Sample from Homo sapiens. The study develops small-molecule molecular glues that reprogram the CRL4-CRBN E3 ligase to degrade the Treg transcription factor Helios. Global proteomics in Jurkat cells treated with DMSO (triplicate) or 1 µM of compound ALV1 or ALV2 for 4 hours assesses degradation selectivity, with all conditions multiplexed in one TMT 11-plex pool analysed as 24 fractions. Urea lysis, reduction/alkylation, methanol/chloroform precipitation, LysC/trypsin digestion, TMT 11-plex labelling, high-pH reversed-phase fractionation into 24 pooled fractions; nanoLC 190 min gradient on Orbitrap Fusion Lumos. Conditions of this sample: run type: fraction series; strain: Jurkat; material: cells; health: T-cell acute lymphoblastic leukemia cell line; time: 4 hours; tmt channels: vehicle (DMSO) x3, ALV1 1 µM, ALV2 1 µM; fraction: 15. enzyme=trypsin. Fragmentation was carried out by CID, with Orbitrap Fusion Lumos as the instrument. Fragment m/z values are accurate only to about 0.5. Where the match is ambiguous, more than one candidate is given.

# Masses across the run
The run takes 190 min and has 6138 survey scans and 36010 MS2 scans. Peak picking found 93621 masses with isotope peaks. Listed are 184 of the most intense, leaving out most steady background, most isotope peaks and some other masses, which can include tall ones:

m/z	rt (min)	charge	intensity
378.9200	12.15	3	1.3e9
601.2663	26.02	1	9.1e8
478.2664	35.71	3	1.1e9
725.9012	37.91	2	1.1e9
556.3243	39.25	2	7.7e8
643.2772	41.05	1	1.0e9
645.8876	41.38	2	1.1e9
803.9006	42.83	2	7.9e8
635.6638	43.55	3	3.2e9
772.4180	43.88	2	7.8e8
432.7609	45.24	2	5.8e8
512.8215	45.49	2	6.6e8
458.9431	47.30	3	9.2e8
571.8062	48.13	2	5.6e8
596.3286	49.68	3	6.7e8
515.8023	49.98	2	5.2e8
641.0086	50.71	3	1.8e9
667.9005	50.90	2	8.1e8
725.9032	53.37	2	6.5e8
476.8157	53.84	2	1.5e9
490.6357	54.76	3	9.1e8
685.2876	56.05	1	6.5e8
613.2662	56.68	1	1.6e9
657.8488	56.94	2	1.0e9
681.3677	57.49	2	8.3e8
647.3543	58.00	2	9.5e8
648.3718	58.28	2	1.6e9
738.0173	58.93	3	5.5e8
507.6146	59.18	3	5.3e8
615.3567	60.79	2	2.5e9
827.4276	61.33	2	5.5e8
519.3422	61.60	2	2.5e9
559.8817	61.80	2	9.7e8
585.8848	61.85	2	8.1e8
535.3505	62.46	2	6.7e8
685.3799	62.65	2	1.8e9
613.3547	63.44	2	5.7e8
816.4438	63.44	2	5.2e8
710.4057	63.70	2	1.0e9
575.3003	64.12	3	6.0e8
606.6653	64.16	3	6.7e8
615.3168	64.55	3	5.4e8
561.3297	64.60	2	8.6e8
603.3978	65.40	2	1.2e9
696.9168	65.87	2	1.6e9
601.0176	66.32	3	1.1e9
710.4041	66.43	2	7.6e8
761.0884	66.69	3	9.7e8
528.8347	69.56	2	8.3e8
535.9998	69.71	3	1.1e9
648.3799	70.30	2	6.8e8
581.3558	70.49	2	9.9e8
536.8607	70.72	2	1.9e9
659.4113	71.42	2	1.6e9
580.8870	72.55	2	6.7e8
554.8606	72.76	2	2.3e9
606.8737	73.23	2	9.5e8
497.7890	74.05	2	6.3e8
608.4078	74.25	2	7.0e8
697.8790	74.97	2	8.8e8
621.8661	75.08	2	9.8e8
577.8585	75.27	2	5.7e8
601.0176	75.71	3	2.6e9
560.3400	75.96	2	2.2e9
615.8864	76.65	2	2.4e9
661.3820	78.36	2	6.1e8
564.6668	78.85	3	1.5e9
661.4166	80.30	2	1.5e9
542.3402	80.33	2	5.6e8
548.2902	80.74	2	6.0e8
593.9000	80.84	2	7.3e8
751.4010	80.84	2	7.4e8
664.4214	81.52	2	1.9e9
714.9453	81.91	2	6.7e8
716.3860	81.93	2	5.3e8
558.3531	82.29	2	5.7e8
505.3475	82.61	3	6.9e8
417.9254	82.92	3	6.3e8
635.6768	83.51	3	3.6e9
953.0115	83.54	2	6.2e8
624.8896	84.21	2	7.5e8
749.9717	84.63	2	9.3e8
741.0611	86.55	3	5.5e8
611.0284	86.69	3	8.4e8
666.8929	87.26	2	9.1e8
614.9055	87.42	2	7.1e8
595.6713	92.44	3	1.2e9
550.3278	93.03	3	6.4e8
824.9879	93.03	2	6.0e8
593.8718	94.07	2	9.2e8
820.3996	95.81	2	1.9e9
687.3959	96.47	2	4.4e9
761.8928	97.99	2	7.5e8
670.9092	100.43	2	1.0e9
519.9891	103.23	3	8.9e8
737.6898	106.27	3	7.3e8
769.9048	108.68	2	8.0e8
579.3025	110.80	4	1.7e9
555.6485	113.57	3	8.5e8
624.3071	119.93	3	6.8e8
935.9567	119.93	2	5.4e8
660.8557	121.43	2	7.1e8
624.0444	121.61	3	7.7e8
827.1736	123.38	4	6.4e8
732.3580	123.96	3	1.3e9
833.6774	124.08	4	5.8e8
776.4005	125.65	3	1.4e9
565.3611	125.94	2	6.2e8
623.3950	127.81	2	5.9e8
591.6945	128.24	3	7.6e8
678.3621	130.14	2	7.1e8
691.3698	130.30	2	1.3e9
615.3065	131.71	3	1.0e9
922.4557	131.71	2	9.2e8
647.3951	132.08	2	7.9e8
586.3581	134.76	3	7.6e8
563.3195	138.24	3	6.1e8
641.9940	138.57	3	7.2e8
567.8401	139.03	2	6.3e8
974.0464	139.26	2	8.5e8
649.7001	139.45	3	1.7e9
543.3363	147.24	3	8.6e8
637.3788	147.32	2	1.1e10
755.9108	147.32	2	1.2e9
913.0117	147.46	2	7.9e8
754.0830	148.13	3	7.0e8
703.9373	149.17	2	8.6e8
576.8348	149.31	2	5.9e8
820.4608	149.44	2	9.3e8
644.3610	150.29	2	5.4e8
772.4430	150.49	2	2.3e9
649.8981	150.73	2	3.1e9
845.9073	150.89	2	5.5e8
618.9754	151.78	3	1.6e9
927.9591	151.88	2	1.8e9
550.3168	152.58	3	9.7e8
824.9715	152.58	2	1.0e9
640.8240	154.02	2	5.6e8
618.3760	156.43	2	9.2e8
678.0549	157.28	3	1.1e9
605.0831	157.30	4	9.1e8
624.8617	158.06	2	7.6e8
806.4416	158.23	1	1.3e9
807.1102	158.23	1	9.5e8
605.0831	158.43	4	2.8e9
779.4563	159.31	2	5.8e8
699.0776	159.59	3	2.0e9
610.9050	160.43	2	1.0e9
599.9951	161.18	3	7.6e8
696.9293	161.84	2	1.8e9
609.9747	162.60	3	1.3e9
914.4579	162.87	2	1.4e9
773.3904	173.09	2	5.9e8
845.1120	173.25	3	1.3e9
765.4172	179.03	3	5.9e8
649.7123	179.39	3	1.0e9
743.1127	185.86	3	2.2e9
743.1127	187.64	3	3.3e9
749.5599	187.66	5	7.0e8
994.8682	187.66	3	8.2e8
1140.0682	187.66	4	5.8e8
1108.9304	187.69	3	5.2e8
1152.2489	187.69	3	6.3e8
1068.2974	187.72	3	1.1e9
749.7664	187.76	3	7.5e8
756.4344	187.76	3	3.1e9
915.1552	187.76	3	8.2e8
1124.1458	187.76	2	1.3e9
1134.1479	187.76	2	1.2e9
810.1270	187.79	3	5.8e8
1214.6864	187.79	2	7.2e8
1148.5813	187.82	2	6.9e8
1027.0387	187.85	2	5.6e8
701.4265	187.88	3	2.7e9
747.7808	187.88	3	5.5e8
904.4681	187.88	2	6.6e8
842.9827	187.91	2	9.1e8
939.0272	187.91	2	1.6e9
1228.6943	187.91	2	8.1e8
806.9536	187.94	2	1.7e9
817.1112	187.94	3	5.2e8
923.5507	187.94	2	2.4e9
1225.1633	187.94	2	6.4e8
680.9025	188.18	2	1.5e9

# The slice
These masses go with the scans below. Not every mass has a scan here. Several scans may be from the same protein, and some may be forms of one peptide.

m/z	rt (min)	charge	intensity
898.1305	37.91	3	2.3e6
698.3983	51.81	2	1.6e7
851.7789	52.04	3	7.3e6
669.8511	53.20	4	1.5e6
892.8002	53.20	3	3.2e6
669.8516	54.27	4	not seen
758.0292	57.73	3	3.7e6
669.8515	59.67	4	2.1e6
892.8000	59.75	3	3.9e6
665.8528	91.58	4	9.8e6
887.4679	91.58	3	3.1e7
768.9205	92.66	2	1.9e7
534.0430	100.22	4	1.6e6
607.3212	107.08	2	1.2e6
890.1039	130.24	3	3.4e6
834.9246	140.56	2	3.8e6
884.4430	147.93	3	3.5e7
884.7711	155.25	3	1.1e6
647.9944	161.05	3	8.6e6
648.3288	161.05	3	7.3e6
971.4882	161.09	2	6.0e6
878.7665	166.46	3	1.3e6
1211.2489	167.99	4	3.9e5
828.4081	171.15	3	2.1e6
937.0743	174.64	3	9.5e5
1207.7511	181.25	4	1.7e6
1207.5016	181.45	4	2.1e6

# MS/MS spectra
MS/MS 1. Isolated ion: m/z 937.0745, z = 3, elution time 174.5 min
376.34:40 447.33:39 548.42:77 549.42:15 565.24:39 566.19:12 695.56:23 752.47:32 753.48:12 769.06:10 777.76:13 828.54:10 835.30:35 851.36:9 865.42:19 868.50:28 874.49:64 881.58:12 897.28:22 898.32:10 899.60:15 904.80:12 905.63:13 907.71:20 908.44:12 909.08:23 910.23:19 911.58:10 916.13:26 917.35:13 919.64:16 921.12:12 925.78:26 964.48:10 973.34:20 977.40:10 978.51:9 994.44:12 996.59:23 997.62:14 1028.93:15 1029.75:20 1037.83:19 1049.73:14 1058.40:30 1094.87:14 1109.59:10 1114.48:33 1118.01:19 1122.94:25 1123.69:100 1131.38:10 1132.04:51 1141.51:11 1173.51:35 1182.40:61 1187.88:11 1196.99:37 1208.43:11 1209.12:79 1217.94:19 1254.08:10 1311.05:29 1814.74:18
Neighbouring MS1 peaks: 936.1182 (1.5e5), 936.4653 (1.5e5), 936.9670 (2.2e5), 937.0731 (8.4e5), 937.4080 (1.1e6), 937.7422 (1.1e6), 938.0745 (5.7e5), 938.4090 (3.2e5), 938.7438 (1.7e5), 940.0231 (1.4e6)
Candidates, best first: {"(ac)-M(ox)NNFGNEEFDC(cam)HFLDEGFTAK(tmt)": "99%"}
Assigned peaks:
376.34,y1
447.33,y2
548.42,y3
695.56,y4
752.47,y5
881.58,y6
996.59,y7
1109.59,y8
835.30,y12++
908.44,y13++
973.34,y14++
1037.83,y15++
1094.87,y16++
1196.99,y18++
1311.05,y20++
874.49,y20+++
565.24,b4
865.42,b7
994.44,b8
1141.51,b9
907.71,b14++
1029.75,b16++
1131.38,b18++
1182.40,b19++
1217.94,b20++
899.60,y13-H2O++
977.40,b8-NH3
777.76,y11++ or b12++
549.42,y3 isotope
566.19,b4 isotope
753.48,y5 isotope
997.62,y7 isotope

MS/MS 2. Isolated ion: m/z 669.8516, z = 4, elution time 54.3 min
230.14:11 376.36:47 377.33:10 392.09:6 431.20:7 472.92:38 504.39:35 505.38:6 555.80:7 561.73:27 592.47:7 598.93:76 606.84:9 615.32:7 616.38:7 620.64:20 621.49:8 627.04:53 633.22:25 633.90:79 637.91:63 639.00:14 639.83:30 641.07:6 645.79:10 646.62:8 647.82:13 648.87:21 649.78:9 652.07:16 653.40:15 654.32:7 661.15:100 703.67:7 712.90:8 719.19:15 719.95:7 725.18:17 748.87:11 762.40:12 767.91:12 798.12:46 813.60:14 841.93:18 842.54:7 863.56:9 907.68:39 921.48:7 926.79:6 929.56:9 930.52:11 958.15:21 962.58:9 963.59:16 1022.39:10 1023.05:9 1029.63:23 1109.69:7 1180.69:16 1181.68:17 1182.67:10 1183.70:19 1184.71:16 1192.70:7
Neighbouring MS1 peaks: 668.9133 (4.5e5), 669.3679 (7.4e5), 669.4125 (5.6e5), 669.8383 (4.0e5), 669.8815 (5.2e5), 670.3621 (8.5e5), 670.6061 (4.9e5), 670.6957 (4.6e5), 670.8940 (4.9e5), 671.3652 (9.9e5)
Candidates, best first: {"(tmt)-VEEK(tmt)PPNPM(ox)EGMTEEQK(tmt)": "98%"}
Assigned peaks:
376.36,y1
504.39,y2
633.22,y3
762.40,y4
863.56,y5
1180.69,y8
712.90,y10++
472.92,b4++
627.04,b7++
748.87,b9++
813.60,b10++
841.93,b11++
907.68,b12++
958.15,b13++
1022.39,b14++
615.32,y3-H2O
377.33,y1 isotope
505.38,y2 isotope

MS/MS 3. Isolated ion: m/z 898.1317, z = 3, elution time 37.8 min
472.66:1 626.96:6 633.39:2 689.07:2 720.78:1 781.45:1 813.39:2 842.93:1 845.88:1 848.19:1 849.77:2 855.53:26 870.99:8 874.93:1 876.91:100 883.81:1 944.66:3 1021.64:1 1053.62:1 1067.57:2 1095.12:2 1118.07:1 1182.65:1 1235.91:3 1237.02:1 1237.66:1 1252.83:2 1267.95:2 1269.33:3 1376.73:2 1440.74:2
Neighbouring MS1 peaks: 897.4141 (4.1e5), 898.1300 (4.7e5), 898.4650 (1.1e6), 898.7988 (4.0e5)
Against scan 2, the neutral mass is about 16.00 Da heavier. Shared peaks include scan 2's b7++, b10++ and y3.
Candidates, best first: {"(tmt)-VEEK(tmt)PPNPM(ox)EGM(ox)TEEQK(tmt)": "90%"}
Assigned peaks:
633.39,y3
1067.57,y7
1440.74,y10
944.66,b4
1252.83,b7
626.96,b7++
813.39,b10++
1235.91,b7-NH3
1237.02,b7-NH3 isotope

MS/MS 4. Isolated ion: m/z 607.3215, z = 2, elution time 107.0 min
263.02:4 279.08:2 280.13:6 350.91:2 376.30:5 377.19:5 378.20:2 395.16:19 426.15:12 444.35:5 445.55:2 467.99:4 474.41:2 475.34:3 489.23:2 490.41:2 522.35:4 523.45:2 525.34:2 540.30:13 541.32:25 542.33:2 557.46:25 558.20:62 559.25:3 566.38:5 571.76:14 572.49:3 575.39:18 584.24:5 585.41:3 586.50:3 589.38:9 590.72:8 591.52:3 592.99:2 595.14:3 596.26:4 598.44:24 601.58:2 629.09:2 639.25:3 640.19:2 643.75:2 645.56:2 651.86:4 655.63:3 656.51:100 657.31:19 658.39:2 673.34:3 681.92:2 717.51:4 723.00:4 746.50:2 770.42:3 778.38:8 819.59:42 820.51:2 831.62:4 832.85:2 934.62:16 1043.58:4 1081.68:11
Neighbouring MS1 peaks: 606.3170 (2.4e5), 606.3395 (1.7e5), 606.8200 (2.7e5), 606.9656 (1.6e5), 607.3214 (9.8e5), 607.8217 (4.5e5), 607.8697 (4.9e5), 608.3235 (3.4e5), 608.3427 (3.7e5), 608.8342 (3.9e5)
Candidates, best first: {"(tmt)-TLLVYDM(ox)N": "99%"}
Assigned peaks:
280.13,y2
395.16,y3
558.20,y4
657.31,y5
770.42,y6
444.35,b2
557.46,b3
656.51,b4
819.59,b5
934.62,b6
1081.68,b7
263.02,y2-NH3
540.30,y4-H2O
639.25,y5-H2O
598.44,p-H2O++
559.25,y4 isotope
658.39,y5 isotope
820.51,b5 isotope

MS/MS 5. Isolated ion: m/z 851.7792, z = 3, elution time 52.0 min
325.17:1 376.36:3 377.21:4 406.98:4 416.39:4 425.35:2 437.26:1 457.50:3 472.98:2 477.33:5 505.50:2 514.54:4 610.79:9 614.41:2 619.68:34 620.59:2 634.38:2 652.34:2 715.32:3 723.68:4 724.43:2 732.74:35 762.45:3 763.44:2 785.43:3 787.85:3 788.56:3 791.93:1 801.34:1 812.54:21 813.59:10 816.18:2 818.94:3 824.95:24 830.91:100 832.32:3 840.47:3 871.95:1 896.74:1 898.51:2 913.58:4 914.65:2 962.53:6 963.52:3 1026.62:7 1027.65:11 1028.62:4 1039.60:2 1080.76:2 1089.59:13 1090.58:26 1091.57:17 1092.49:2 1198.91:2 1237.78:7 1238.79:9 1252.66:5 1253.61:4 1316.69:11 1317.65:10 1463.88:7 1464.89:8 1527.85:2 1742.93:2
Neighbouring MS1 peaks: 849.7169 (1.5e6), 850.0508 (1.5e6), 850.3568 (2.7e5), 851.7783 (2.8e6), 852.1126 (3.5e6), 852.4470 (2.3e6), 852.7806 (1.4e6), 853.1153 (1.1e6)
Candidates, best first: {"(tmt)-M(ox)PC(cam)QSLQPEPINTPTHTK(tmt)": "99%"}
Assigned peaks:
376.36,y1
477.33,y2
614.41,y3
812.54,y5
406.98,y5++
913.58,y6
457.50,y6++
1027.65,y7
514.54,y7++
1237.78,y9
619.68,y9++
1463.88,y11
732.74,y11++
377.21,b1
634.38,b3
762.45,b4
962.53,b6
1090.58,b7
1316.69,b9
832.32,b5-NH3
610.79,y9-H2O++ or y9-NH3++
763.44,b4 isotope
813.59,y5 isotope
914.65,y6 isotope
963.52,b6 isotope
1028.62,y7 isotope
1091.57,b7 isotope
1317.65,b9 isotope

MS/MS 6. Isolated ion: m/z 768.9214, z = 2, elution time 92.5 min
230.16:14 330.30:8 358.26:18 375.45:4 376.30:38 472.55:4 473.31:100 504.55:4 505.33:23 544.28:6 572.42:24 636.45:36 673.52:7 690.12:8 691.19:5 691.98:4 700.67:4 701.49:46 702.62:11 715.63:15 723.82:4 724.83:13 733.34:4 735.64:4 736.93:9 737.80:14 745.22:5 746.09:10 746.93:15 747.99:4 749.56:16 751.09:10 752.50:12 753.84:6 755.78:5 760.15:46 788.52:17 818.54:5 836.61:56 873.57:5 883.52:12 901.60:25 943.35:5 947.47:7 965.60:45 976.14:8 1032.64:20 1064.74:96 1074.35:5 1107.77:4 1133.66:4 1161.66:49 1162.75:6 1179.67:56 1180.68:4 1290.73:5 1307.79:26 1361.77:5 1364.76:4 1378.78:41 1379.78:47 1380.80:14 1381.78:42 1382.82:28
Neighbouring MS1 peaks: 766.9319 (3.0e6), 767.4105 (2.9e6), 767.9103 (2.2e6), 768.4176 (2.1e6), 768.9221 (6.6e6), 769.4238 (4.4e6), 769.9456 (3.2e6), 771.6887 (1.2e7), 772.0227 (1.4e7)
Candidates, best first: {"(tmt)-QDVESLMEK(tmt)": "99%"}
Assigned peaks:
376.30,y1
505.33,y2
636.45,y3
749.56,y4
375.45,y4++
836.61,y5
965.60,y6
1064.74,y7
1179.67,y8
358.26,b1
473.31,b2
572.42,b3
701.49,b4
788.52,b5
901.60,b6
1032.64,b7
1161.66,b8
818.54,y5-H2O
883.52,b6-H2O
330.30,a1
544.28,a3
673.52,a4
873.57,a6
1133.66,a8
760.15,p-H2O++
702.62,b4 isotope
1180.68,y8 isotope

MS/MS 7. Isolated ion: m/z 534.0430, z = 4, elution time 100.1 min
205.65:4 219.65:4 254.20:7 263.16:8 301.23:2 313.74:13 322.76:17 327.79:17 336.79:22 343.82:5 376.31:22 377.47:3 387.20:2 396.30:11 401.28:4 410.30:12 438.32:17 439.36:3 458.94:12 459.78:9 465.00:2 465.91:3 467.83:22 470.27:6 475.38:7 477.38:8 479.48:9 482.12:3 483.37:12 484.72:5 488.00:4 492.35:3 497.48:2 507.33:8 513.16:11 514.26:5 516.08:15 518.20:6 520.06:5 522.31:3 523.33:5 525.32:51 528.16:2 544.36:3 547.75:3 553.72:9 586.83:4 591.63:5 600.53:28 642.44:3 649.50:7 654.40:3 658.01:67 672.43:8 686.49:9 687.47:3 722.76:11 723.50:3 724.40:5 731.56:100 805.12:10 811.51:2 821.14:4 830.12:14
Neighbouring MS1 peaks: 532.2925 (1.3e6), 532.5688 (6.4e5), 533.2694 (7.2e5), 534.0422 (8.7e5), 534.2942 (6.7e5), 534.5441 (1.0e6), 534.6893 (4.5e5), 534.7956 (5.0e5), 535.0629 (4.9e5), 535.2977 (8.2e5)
Candidates, best first: {"(tmt)-AHSFFDELRDPNVK(tmt)": "99%"}
Assigned peaks:
376.31,y1
475.38,y2
686.49,y4
479.48,y6++
600.53,y8++
658.01,y9++
731.56,y10++
805.12,y11++
301.23,b1
438.32,b2
525.32,b3
263.16,b3++
672.43,b4
336.79,b4++
467.83,b6++
724.40,b10++
830.12,b12++
507.33,b3-H2O
654.40,b4-H2O
410.30,a2 or b5++
377.47,y1 isotope
439.36,b2 isotope
687.47,y4 isotope

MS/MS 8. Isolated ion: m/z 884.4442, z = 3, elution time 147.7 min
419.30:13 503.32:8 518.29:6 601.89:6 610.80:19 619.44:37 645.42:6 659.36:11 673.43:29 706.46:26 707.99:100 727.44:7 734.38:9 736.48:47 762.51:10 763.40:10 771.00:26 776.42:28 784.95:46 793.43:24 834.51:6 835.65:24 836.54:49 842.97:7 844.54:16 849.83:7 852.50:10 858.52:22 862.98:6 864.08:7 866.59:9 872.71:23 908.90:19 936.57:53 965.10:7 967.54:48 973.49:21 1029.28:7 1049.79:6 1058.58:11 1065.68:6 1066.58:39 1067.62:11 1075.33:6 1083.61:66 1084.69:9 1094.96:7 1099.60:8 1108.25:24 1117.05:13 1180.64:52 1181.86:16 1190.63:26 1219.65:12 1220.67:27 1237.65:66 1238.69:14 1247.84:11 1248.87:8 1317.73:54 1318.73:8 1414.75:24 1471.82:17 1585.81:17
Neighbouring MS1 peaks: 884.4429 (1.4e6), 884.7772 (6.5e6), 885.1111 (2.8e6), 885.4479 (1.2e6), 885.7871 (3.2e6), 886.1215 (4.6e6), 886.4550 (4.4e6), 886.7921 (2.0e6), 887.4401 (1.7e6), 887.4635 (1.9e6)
Candidates, best first: {"(tmt)-GSEGLYMVNGPPHFTESTVFPR": "99%"}
Assigned peaks:
419.30,y3
518.29,y4
619.44,y5
706.46,y6
936.57,y8
1083.61,y9
1220.67,y10
1317.73,y11
1414.75,y12
707.99,y12++
1471.82,y13
736.48,y13++
1585.81,y14
793.43,y14++
842.97,y15++
1075.33,y19++
503.32,b3
673.43,b5
836.54,b6
967.54,b7
1066.58,b8
1180.64,b9
1237.65,b10
784.95,b13++
858.52,b14++
973.49,b16++
1117.05,b19++
1190.63,b20++
1065.68,y9-H2O
727.44,y13-H2O++
1219.65,b10-H2O
1058.58,b18-H2O++
1108.25,b19-H2O++
645.42,a5
908.90,b15++ or y16++
1084.69,y9 isotope
1238.69,b10 isotope
1318.73,y11 isotope

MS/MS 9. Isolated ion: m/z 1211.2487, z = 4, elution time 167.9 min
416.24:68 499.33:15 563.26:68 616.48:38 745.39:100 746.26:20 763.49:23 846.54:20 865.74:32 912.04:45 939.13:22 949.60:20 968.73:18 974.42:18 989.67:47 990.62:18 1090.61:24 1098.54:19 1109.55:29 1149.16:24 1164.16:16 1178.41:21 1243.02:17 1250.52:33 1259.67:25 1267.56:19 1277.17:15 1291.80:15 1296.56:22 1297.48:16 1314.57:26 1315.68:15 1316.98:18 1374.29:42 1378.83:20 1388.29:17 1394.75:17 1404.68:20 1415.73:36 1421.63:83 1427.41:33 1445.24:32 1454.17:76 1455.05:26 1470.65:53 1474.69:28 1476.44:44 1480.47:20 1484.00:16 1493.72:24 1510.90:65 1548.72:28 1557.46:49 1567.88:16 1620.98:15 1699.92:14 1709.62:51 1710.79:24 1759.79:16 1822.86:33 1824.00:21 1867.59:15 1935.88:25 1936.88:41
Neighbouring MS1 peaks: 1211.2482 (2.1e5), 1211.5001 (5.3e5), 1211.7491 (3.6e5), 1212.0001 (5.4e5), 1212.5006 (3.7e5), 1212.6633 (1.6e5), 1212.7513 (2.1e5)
Candidates, best first: {"(tmt)-SLADEPFTC(cam)QDSELLC(cam)NDC(cam)YC(cam)SAFSSQC(cam)SAC(cam)GETVM(ox)PGSR": "99%"}
Assigned peaks:
416.24,y4
563.26,y5
763.49,y7
949.60,y9
1109.55,y10
1267.56,y12
1427.41,y13
865.74,y16++
939.13,y17++
974.42,y18++
1259.67,y22++
1316.98,y23++
1374.29,y24++
1454.17,y25++
1510.90,y26++
616.48,b4
745.39,b5
989.67,b7
1090.61,b8
1250.52,b9
1378.83,b10
1493.72,b11
1709.62,b13
1822.86,b14
912.04,b14++
1935.88,b15
968.73,b15++
1243.02,b19++
1404.68,b21++
1484.00,b23++
1557.46,b24++
1474.69,b23-H2O++
746.26,b5 isotope
990.62,b7 isotope
1710.79,b13 isotope
1824.00,b14 isotope

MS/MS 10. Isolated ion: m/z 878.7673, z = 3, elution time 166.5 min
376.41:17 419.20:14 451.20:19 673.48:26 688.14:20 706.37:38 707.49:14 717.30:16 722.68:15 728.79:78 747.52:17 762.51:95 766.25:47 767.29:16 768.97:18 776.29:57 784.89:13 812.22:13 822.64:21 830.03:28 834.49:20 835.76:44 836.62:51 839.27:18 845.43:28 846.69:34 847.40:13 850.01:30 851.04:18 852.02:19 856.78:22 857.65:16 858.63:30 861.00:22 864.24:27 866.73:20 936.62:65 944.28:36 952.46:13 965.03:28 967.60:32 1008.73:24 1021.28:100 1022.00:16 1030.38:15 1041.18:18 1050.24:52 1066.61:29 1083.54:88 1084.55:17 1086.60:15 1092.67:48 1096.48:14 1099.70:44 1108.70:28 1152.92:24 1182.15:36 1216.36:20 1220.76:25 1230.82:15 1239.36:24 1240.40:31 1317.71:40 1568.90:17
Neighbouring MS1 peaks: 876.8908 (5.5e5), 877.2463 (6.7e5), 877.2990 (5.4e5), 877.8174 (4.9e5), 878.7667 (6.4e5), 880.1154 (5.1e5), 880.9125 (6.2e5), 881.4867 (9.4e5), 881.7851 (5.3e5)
Compared with scan 8, this peptide measures about 17.03 Da lighter. Recurring here: scan 8's b5, b6, b7, y3, y6, y8 and y9. Shifted by that mass, divided by the ion's charge: that scan's b14++ to 850.01, b16++ to 965.03, b19++ to 1108.70, b20++ to 1182.15, y14 to 1568.90.
Candidates, best first: {"(tmt)-GSEGLYMVN(-nh3)GPPHFTESTVFPR": "70%"}
Assigned peaks:
419.20,y3
706.37,y6
835.76,y7
936.62,y8
1083.54,y9
1568.90,y14
784.89,y14++
834.49,y15++
673.48,b5
836.62,b6
967.60,b7
850.01,b14++
965.03,b16++
1008.73,b17++
1108.70,b19++
1182.15,b20++
1230.82,b21++
1050.24,b18-H2O++
1099.70,b19-H2O++
1066.61,b8 or y19++
1220.76,y10 or b10
1317.71,y11 or b11
707.49,y6 isotope
1084.55,y9 isotope

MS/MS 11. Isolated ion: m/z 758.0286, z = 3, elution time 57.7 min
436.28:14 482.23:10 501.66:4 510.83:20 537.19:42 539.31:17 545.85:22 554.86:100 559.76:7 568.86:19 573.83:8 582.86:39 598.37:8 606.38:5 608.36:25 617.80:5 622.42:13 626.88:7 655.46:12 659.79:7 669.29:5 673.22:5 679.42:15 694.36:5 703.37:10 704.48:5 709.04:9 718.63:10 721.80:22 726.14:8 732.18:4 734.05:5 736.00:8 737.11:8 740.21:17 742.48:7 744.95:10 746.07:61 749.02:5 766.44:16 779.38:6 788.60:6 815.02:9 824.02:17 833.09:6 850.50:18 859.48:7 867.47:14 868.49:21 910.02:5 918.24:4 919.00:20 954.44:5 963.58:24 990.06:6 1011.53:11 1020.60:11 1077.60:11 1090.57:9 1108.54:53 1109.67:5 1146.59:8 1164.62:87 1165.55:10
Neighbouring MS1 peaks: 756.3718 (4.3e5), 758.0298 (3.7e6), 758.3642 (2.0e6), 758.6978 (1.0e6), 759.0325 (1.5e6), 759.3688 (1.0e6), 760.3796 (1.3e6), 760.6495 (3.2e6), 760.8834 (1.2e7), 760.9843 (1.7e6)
Candidates, best first: {"(tmt)-NVYDELGGSPGSTSAATC(cam)TR": "99%"}
Assigned peaks:
436.28,y3
537.19,y4
608.36,y5
679.42,y6
766.44,y7
867.47,y8
954.44,y9
1011.53,y10
1108.54,y11
554.86,y11++
598.37,y12++
626.88,y13++
655.46,y14++
606.38,b3
850.50,b5
963.58,b6
1020.60,b7
1077.60,b8
1164.62,b9
582.86,b9++
833.09,b15++
868.49,b16++
919.00,b17++
1090.57,y11-H2O
545.85,y11-H2O++
617.80,y13-H2O++
1146.59,b9-H2O
622.42,b10-H2O++
694.36,b12-H2O++
744.95,b13-H2O++
788.60,b14-H2O++
824.02,b15-H2O++
859.48,b16-H2O++
910.02,b17-H2O++
990.06,b18-H2O++
1109.67,y11 isotope
1165.55,b9 isotope

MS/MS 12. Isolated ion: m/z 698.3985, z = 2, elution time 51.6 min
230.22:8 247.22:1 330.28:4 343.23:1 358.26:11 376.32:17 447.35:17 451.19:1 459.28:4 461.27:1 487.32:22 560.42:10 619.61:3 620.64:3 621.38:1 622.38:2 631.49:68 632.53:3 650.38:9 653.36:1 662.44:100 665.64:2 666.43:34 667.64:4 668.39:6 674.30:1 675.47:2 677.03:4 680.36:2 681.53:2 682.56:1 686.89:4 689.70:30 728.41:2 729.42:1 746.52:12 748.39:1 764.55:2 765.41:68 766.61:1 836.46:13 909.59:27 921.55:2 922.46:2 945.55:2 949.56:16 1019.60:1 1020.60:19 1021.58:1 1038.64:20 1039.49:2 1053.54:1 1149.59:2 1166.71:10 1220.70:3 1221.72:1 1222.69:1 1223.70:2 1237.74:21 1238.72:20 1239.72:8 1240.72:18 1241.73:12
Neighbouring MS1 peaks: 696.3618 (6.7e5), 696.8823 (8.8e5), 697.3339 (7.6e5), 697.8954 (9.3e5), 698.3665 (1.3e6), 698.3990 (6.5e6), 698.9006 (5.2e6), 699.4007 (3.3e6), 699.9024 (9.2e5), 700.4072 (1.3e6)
Candidates, best first: {"(tmt)-QEYDALAK(tmt)": "99%"}
Assigned peaks:
376.32,y1
447.35,y2
560.42,y3
631.49,y4
746.52,y5
909.59,y6
1038.64,y7
358.26,b1
487.32,b2
650.38,b3
765.41,b4
836.46,b5
949.56,b6
1020.60,b7
728.41,y5-H2O
330.28,a1
459.28,a2
622.38,a3
921.55,a6
689.70,p-H2O++
632.53,y4 isotope
766.61,b4 isotope
1039.49,y7 isotope

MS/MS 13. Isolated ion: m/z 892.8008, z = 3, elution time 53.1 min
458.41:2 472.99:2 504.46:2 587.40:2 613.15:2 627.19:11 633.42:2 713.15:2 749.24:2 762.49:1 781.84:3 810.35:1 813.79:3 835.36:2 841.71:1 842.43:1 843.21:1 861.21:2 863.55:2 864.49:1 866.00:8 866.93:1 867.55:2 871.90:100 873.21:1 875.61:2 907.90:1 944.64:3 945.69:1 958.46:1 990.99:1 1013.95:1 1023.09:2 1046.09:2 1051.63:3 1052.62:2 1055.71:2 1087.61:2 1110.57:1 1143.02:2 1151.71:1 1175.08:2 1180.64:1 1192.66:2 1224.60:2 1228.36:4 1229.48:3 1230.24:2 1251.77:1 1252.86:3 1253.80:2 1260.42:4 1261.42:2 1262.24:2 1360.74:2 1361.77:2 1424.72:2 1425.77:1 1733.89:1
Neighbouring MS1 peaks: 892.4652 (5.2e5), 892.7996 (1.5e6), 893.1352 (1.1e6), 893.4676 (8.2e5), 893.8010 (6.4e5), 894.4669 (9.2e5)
Same neutral mass as scan 2, in a different charge state. The peaks in common include that scan's b4++, b7++, b10++, y5, y8 and y10++.
Candidates, best first: {"(tmt)-VEEK(tmt)PPNPM(ox)EGMTEEQK(tmt)": "98%"}
Assigned peaks:
863.55,y5
1051.63,y7
1180.64,y8
1424.72,y10
713.15,y10++
944.64,b4
472.99,b4++
1252.86,b7
627.19,b7++
813.79,b10++
864.49,y5 isotope
945.69,b4 isotope
1052.62,y7 isotope
1253.80,b7 isotope
1425.77,y10 isotope

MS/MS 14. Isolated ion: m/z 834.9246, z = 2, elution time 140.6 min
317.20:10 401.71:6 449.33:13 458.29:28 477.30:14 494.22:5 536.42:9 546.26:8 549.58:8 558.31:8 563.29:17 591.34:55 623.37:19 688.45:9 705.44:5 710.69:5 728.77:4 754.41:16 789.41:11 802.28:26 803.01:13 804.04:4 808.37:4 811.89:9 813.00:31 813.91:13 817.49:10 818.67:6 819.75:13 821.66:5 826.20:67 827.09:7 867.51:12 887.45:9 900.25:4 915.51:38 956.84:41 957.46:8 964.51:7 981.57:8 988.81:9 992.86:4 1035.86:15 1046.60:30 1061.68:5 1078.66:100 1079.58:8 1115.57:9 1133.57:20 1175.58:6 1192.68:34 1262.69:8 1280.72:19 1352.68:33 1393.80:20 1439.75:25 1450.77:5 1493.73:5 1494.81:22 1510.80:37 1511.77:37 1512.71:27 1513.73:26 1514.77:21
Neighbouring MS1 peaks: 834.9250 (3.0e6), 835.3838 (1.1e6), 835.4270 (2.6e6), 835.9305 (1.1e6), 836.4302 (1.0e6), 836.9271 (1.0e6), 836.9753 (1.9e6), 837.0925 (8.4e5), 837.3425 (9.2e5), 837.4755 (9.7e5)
Candidates, best first: {"(tmt)-SC(cam)NPNLMSFITR": "99%"}
Assigned peaks:
536.42,y4
623.37,y5
754.41,y6
867.51,y7
981.57,y8
1078.66,y9
1192.68,y10
1352.68,y11
317.20,b1
477.30,b2
591.34,b3
688.45,b4
915.51,b6
1046.60,b7
1133.57,b8
1280.72,b9
1393.80,b10
1494.81,b11
964.51,y8-NH3
1061.68,y9-NH3
1175.58,y10-NH3
1115.57,b8-H2O
1262.69,b9-H2O
449.33,a2
563.29,a3
826.20,p-H2O++
1079.58,y9 isotope

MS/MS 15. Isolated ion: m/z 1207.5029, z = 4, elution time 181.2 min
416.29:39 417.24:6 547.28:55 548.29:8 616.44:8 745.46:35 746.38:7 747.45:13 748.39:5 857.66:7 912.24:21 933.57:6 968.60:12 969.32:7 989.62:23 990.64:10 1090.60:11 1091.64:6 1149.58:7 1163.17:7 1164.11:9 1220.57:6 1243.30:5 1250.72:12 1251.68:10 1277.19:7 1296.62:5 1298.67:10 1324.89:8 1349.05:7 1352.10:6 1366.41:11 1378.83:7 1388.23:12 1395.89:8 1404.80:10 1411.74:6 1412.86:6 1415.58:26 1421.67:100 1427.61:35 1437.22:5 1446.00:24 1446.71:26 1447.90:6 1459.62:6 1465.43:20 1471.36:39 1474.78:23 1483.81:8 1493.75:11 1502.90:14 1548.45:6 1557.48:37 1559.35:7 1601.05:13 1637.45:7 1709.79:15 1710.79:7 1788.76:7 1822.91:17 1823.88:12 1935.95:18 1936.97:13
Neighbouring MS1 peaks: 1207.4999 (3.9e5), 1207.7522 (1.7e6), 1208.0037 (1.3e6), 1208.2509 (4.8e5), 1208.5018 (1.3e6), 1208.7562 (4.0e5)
Candidates, best first: {"(tmt)-SLADEPFTC(cam)QDSELLC(cam)NDC(cam)YC(cam)SAFSSQC(cam)SAC(cam)GETVMPGSR selected as M+1": "90%"}
Assigned peaks:
416.29,y4
547.28,y5
747.45,y7
933.57,y9
1411.74,y13
857.66,y16++
1366.41,y24++
1446.00,y25++
1502.90,y26++
1559.35,y27++
616.44,b4
745.46,b5
989.62,b7
1090.60,b8
1250.72,b9
1378.83,b10
1493.75,b11
1709.79,b13
1822.91,b14
912.24,b14++
1935.95,b15
968.60,b15++
1324.89,b20++
1404.80,b21++
1483.81,b23++
1557.48,b24++
1601.05,b25++
1437.22,y25-H2O++
1474.78,b23-H2O++
417.24,y4 isotope
548.29,y5 isotope
746.38,b5 isotope
748.39,y7 isotope
990.64,b7 isotope
1091.64,b8 isotope
1412.86,y13 isotope
1710.79,b13 isotope
1823.88,b14 isotope
1936.97,b15 isotope

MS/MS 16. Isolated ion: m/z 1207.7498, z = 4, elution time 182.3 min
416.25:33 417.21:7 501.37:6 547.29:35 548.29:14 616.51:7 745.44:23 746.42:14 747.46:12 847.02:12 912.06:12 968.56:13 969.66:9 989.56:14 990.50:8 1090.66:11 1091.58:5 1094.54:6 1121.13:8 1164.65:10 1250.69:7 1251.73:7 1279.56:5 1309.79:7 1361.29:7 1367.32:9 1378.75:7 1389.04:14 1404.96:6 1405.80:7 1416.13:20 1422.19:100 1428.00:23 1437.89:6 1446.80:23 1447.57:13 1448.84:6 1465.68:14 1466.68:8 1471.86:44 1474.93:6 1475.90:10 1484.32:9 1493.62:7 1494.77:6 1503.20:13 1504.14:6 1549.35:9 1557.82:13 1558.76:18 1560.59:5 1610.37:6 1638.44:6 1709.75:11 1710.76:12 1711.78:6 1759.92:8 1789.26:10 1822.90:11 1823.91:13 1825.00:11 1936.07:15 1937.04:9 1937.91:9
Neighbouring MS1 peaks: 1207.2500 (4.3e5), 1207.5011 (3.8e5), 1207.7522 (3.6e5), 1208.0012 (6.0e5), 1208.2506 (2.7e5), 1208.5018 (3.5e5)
Candidates, best first: {"(tmt)-SLADEPFTC(cam)QDSELLC(cam)N(deam)DC(cam)YC(cam)SAFSSQC(cam)SAC(cam)GETVMPGSR selected as M+1": "65%", "(tmt)-SLADEPFTC(cam)QDSELLC(cam)NDC(cam)YC(cam)SAFSSQC(cam)SAC(cam)GETVMPGSR selected as M+2": "20%"}
The 1 Da shift has two readings: isotope or deamidation.
Assigned peaks, assuming the first:
416.25,y4
547.29,y5
747.46,y7
1164.65,y11
1446.80,y25++
1503.20,y26++
501.37,b3
616.51,b4
745.44,b5
989.56,b7
1090.66,b8
1250.69,b9
1378.75,b10
1493.62,b11
1709.75,b13
1822.90,b14
912.06,b14++
1936.07,b15
968.56,b15++
1404.96,b21++
1448.84,b22++
1484.32,b23++
1557.82,b24++
1465.68,a11
417.21,y4 isotope
548.29,y5 isotope
746.42,b5 isotope
990.50,b7 isotope
1091.58,b8 isotope
1494.77,b11 isotope
1710.76,b13 isotope
1823.91,b14 isotope
1937.04,b15 isotope

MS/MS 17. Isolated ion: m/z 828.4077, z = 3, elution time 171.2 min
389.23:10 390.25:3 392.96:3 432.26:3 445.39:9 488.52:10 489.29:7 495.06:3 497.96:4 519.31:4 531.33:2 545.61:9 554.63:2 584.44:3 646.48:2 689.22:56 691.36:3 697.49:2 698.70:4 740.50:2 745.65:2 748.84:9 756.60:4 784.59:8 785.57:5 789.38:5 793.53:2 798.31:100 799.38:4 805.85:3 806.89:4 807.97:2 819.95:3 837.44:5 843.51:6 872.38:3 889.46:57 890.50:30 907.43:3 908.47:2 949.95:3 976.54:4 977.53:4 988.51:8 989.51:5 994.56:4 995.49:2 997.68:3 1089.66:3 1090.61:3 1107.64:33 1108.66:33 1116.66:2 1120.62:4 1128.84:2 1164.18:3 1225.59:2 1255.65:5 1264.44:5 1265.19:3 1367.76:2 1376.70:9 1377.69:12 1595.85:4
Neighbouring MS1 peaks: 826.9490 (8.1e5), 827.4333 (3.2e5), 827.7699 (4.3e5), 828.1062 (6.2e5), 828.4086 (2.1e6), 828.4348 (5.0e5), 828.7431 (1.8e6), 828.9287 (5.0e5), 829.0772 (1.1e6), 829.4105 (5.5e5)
Candidates, best first: {"(tmt)-MGLDFNSLPYQVPTSDEGGAR": "99%"}
Assigned peaks:
691.36,y7
889.46,y9
445.39,y9++
988.51,y10
1116.66,y11
1376.70,y13
689.22,y13++
745.65,y14++
531.33,b3
646.48,b4
793.53,b5
907.43,b6
994.56,b7
1107.64,b8
1367.76,b10
748.84,b11++
798.31,b12++
872.38,y9-NH3
976.54,b7-H2O
1089.66,b8-H2O
890.50,y9 isotope
989.51,y10 isotope
995.49,b7 isotope

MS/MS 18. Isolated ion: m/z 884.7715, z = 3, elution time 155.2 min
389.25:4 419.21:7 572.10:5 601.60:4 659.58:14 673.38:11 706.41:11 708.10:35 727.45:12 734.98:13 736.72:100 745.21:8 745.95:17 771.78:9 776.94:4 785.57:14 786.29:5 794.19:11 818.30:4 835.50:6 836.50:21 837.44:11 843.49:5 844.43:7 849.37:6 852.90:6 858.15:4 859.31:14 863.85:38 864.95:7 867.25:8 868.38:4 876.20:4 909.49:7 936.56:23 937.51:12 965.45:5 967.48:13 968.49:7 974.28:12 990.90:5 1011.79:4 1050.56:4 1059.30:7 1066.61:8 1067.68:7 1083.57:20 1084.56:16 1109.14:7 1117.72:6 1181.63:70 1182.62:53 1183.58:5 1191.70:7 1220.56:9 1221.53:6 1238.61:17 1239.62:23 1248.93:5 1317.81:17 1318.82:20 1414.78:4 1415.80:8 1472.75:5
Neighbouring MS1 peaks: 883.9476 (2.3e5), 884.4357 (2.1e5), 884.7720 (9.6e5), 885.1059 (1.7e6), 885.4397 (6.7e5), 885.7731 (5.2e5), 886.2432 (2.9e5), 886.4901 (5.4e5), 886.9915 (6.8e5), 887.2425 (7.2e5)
Relative to scan 8, the neutral mass is about 0.98 Da heavier. Shared peaks include that scan's y3, y6, y8, y9, y11, y12, y12++ and y13++.
Candidates, best first: {"(tmt)-GSEGLYMVN(deam)GPPHFTESTVFPR": "98%"}
Assigned peaks:
419.21,y3
706.41,y6
835.50,y7
936.56,y8
1083.57,y9
1317.81,y11
1414.78,y12
708.10,y12++
736.72,y13++
794.19,y14++
843.49,y15++
673.38,b5
836.50,b6
967.48,b7
1181.63,b9
1238.61,b10
785.57,b13++
859.31,b14++
974.28,b16++
1117.72,b19++
1239.62,b21++
727.45,y13-H2O++
659.58,y11++ or b11-H2O++
1066.61,b8 or y19-H2O++
1220.56,y10 or b10-H2O
837.44,b6 isotope
937.51,y8 isotope
968.49,b7 isotope
1084.56,y9 isotope
1182.62,b9 isotope

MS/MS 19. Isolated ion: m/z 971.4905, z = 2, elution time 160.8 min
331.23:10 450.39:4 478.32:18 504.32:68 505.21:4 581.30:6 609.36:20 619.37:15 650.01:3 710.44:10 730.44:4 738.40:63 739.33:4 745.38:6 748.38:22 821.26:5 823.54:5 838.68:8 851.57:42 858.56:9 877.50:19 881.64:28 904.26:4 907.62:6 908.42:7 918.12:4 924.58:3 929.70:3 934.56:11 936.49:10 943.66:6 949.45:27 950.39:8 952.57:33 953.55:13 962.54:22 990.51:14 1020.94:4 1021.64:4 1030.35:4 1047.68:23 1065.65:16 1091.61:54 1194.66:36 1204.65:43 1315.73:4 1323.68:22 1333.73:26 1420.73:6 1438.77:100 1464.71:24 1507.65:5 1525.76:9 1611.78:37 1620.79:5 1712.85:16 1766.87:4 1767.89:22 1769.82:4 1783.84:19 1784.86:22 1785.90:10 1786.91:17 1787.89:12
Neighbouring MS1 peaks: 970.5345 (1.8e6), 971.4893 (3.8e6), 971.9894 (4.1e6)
Candidates, best first: {"(tmt)-TFMEITLEEDSIER": "99%"}
Assigned peaks:
504.32,y4
619.37,y5
748.38,y6
877.50,y7
990.51,y8
1091.61,y9
1204.65,y10
1333.73,y11
1464.71,y12
1611.78,y13
331.23,b1
478.32,b2
609.36,b3
738.40,b4
851.57,b5
952.57,b6
1065.65,b7
1194.66,b8
1323.68,b9
1438.77,b10
1525.76,b11
1767.89,b13
730.44,y6-H2O
1315.73,y11-H2O
934.56,b6-H2O
1047.68,b7-H2O
1420.73,b10-H2O
1507.65,b11-H2O
1620.79,b12-H2O
450.39,a2
581.30,a3
710.44,a4
823.54,a5
924.58,a6
962.54,p-H2O++
505.21,y4 isotope
739.33,b4 isotope
953.55,b6 isotope

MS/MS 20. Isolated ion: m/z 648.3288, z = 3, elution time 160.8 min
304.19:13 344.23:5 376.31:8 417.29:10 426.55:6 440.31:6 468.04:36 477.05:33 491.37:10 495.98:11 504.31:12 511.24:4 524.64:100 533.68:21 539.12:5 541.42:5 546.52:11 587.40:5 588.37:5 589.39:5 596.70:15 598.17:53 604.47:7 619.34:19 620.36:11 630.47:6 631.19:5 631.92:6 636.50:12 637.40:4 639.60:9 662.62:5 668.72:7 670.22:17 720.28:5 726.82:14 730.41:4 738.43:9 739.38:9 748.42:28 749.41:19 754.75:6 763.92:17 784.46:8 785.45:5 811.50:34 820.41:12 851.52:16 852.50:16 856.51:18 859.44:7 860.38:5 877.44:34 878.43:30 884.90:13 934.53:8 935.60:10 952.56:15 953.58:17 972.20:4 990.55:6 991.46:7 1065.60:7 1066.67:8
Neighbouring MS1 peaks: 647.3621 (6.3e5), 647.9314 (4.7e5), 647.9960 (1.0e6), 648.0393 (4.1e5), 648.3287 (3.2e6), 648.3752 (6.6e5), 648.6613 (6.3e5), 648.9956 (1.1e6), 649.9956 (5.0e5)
Candidates, best first: {"(tmt)-TFMEITLEEDSIER selected as M+1": "99%"}
Assigned peaks:
304.19,y2
417.29,y3
504.31,y4
619.34,y5
748.42,y6
877.44,y7
990.55,y8
495.98,y8++
546.52,y9++
738.43,b4
851.52,b5
952.56,b6
477.05,b6++
1065.60,b7
533.68,b7++
598.17,b8++
662.62,b9++
730.41,y6-H2O
859.44,y7-H2O
934.53,b6-H2O
524.64,b7-H2O++

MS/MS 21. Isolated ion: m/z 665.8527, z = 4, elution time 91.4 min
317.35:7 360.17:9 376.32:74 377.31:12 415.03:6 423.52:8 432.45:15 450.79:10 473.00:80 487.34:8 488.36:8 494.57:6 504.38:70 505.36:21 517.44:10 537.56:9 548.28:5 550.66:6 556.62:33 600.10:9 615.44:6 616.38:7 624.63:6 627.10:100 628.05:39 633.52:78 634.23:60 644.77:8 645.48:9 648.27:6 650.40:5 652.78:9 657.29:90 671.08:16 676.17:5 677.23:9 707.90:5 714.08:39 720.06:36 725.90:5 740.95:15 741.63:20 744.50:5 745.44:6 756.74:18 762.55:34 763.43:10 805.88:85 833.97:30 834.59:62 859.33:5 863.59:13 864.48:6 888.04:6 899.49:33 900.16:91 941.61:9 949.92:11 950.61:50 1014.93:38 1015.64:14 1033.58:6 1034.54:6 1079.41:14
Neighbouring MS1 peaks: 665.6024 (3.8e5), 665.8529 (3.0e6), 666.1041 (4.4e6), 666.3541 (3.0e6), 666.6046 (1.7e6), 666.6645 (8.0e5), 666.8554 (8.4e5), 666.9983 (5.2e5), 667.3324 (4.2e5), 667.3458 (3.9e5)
Against scan 2, the neutral mass is about 16.00 Da lighter. Shared peaks include scan 2's b4++, b7++, y1, y2, y3, y4 and y5. Moved by the same mass, divided by the ion's charge: scan 2's b9++ to 740.95, b10++ to 805.88, b11++ to 833.97, b12++ to 899.49, b13++ to 949.92.
Candidates, best first: {"(tmt)-VEEK(tmt)PPNPMEGMTEEQK(tmt)": "99%"}
Assigned peaks:
376.32,y1
504.38,y2
633.52,y3
317.35,y3++
762.55,y4
863.59,y5
432.45,y5++
859.33,y13++
473.00,b4++
627.10,b7++
740.95,b9++
805.88,b10++
833.97,b11++
899.49,b12++
949.92,b13++
1014.93,b14++
1079.41,b15++
487.34,y2-NH3
615.44,y3-H2O
616.38,y3-NH3
744.50,y4-H2O
745.44,y4-NH3
1033.58,y7-H2O
1034.54,y7-NH3
377.31,y1 isotope
505.36,y2 isotope
763.43,y4 isotope
864.48,y5 isotope

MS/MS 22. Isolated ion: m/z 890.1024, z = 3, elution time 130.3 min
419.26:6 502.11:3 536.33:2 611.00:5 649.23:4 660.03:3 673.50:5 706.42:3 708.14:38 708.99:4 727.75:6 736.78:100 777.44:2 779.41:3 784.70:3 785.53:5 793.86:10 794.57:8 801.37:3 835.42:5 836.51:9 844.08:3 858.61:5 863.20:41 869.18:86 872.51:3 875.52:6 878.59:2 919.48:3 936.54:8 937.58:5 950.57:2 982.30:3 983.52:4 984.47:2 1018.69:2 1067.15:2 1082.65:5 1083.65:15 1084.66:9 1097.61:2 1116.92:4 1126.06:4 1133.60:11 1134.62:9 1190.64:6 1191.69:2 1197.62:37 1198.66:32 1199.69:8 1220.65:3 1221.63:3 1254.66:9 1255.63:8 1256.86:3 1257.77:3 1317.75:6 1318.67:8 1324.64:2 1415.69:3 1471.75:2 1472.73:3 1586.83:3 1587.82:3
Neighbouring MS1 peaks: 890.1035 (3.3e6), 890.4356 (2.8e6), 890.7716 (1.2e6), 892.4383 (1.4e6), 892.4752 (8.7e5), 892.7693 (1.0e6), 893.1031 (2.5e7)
Relative to scan 18, this peptide measures about 15.99 Da heavier. Recurring here: that scan's y3, y6, y7, y8, y9, y11, y12++ and y13++. Shifted by that mass: that scan's b7 to 983.52, b9 to 1197.62, b10 to 1254.66.
Candidates, best first: {"(tmt)-GSEGLYM(ox)VN(deam)GPPHFTESTVFPR": "90%"}
Assigned peaks:
419.26,y3
706.42,y6
835.42,y7
936.54,y8
1083.65,y9
1220.65,y10
1317.75,y11
708.14,y12++
1471.75,y13
736.78,y13++
1586.83,y14
673.50,b5
836.51,b6
983.52,b7
1082.65,b8
1197.62,b9
1254.66,b10
919.48,y8-NH3
793.86,y14++ or b13++
937.58,y8 isotope
984.47,b7 isotope
1084.66,y9 isotope
1198.66,b9 isotope
1255.63,b10 isotope
1587.82,y14 isotope

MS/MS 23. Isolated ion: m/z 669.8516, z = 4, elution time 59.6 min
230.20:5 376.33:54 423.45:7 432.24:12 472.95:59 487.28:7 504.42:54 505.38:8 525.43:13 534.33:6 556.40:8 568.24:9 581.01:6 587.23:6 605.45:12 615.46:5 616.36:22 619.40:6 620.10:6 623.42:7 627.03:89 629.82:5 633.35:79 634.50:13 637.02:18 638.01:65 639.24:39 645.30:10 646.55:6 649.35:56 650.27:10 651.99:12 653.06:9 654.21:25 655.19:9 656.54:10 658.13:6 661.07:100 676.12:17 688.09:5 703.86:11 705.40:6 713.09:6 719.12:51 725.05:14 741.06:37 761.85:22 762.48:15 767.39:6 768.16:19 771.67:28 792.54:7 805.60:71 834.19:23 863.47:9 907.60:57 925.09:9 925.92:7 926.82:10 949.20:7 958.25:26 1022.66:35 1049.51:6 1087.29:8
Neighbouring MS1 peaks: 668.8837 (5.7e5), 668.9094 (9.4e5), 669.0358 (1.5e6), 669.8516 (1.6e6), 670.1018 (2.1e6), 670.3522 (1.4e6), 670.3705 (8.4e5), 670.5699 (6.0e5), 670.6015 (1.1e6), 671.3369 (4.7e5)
Same precursor as scan 2, but 5 min later. A modification may sit on another residue here, which would move the fragments between the two sites. The peaks in common include that scan's b13++, b14++, y1, y2, y3, y4, y5 and y10++.
Candidates, best first: {"(tmt)-VEEK(tmt)PPNPMEGM(ox)TEEQK(tmt)": "99%"}
Assigned peaks:
376.33,y1
504.42,y2
633.35,y3
762.48,y4
863.47,y5
432.24,y5++
534.33,y7++
713.09,y10++
587.23,b3
472.95,b4++
627.03,b7++
741.06,b9++
805.60,b10++
834.19,b11++
907.60,b12++
958.25,b13++
1022.66,b14++
1087.29,b15++
487.28,y2-NH3
615.46,y3-H2O
616.36,y3-NH3
1049.51,y7-H2O
703.86,y10-H2O++
949.20,b13-H2O++
505.38,y2 isotope
634.50,y3 isotope

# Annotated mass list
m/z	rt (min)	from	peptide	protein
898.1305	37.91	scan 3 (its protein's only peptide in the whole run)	(tmt)-VEEK(tmt)PPNPM(ox)EGM(ox)TEEQK(tmt)	RIC8A (rests on one peptide)
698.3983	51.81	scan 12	(tmt)-QEYDALAK(tmt)	THOC7
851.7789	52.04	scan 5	(tmt)-M(ox)PC(cam)QSLQPEPINTPTHTK(tmt)	MKI67
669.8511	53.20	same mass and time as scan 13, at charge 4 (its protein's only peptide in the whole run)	(tmt)-VEEK(tmt)PPNPM(ox)EGMTEEQK(tmt)	RIC8A (rests on one peptide)
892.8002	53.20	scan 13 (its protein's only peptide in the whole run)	(tmt)-VEEK(tmt)PPNPM(ox)EGMTEEQK(tmt)	RIC8A (rests on one peptide)
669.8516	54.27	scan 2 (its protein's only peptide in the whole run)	(tmt)-VEEK(tmt)PPNPM(ox)EGMTEEQK(tmt)	RIC8A (rests on one peptide)
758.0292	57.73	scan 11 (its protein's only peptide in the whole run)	(tmt)-NVYDELGGSPGSTSAATC(cam)TR	ARID5A (rests on one peptide)
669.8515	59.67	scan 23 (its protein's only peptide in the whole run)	(tmt)-VEEK(tmt)PPNPMEGM(ox)TEEQK(tmt)	RIC8A (rests on one peptide)
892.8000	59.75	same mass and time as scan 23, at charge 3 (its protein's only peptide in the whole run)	(tmt)-VEEK(tmt)PPNPMEGM(ox)TEEQK(tmt)	RIC8A (rests on one peptide)
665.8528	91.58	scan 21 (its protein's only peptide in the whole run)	(tmt)-VEEK(tmt)PPNPMEGMTEEQK(tmt)	RIC8A (rests on one peptide)
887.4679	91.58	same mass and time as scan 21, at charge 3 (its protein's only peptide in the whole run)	(tmt)-VEEK(tmt)PPNPMEGMTEEQK(tmt)	RIC8A (rests on one peptide)
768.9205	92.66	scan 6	(tmt)-QDVESLMEK(tmt)	CCDC91
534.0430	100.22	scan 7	(tmt)-AHSFFDELRDPNVK(tmt)	GSK3B
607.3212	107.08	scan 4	(tmt)-TLLVYDM(ox)N	THOC7
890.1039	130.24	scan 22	(tmt)-GSEGLYM(ox)VN(deam)GPPHFTESTVFPR	EIF2A
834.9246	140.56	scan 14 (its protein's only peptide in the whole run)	(tmt)-SC(cam)NPNLMSFITR	SERINC3 (rests on one peptide)
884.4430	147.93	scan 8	(tmt)-GSEGLYMVNGPPHFTESTVFPR	EIF2A
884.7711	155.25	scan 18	(tmt)-GSEGLYMVN(deam)GPPHFTESTVFPR	EIF2A
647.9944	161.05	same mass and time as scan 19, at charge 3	(tmt)-TFMEITLEEDSIER	NCAPG2
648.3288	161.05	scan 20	(tmt)-TFMEITLEEDSIER selected as M+1	NCAPG2
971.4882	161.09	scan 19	(tmt)-TFMEITLEEDSIER	NCAPG2
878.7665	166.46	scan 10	(tmt)-GSEGLYMVN(-nh3)GPPHFTESTVFPR (uncertain)	EIF2A, if the peptide is right
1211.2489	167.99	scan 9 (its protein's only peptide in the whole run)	(tmt)-SLADEPFTC(cam)QDSELLC(cam)NDC(cam)YC(cam)SAFSSQC(cam)SAC(cam)GETVM(ox)PGSR	FHL3 (rests on one peptide)
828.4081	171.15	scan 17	(tmt)-MGLDFNSLPYQVPTSDEGGAR	CALCOCO2
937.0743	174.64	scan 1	(ac)-M(ox)NNFGNEEFDC(cam)HFLDEGFTAK(tmt)	ODC1
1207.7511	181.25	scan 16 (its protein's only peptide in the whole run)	(tmt)-SLADEPFTC(cam)QDSELLC(cam)N(deam)DC(cam)YC(cam)SAFSSQC(cam)SAC(cam)GETVMPGSR selected as M+1 (uncertain)	FHL3 (rests on one peptide)
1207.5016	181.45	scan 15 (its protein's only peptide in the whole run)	(tmt)-SLADEPFTC(cam)QDSELLC(cam)NDC(cam)YC(cam)SAFSSQC(cam)SAC(cam)GETVMPGSR selected as M+1	FHL3 (rests on one peptide)

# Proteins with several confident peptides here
- Scans 4 and 12: 2 peptides of THO complex subunit 7 (THOC7, Q6I9Y2). These scans cover residues 67-74 and 117-124 of its 204 residues.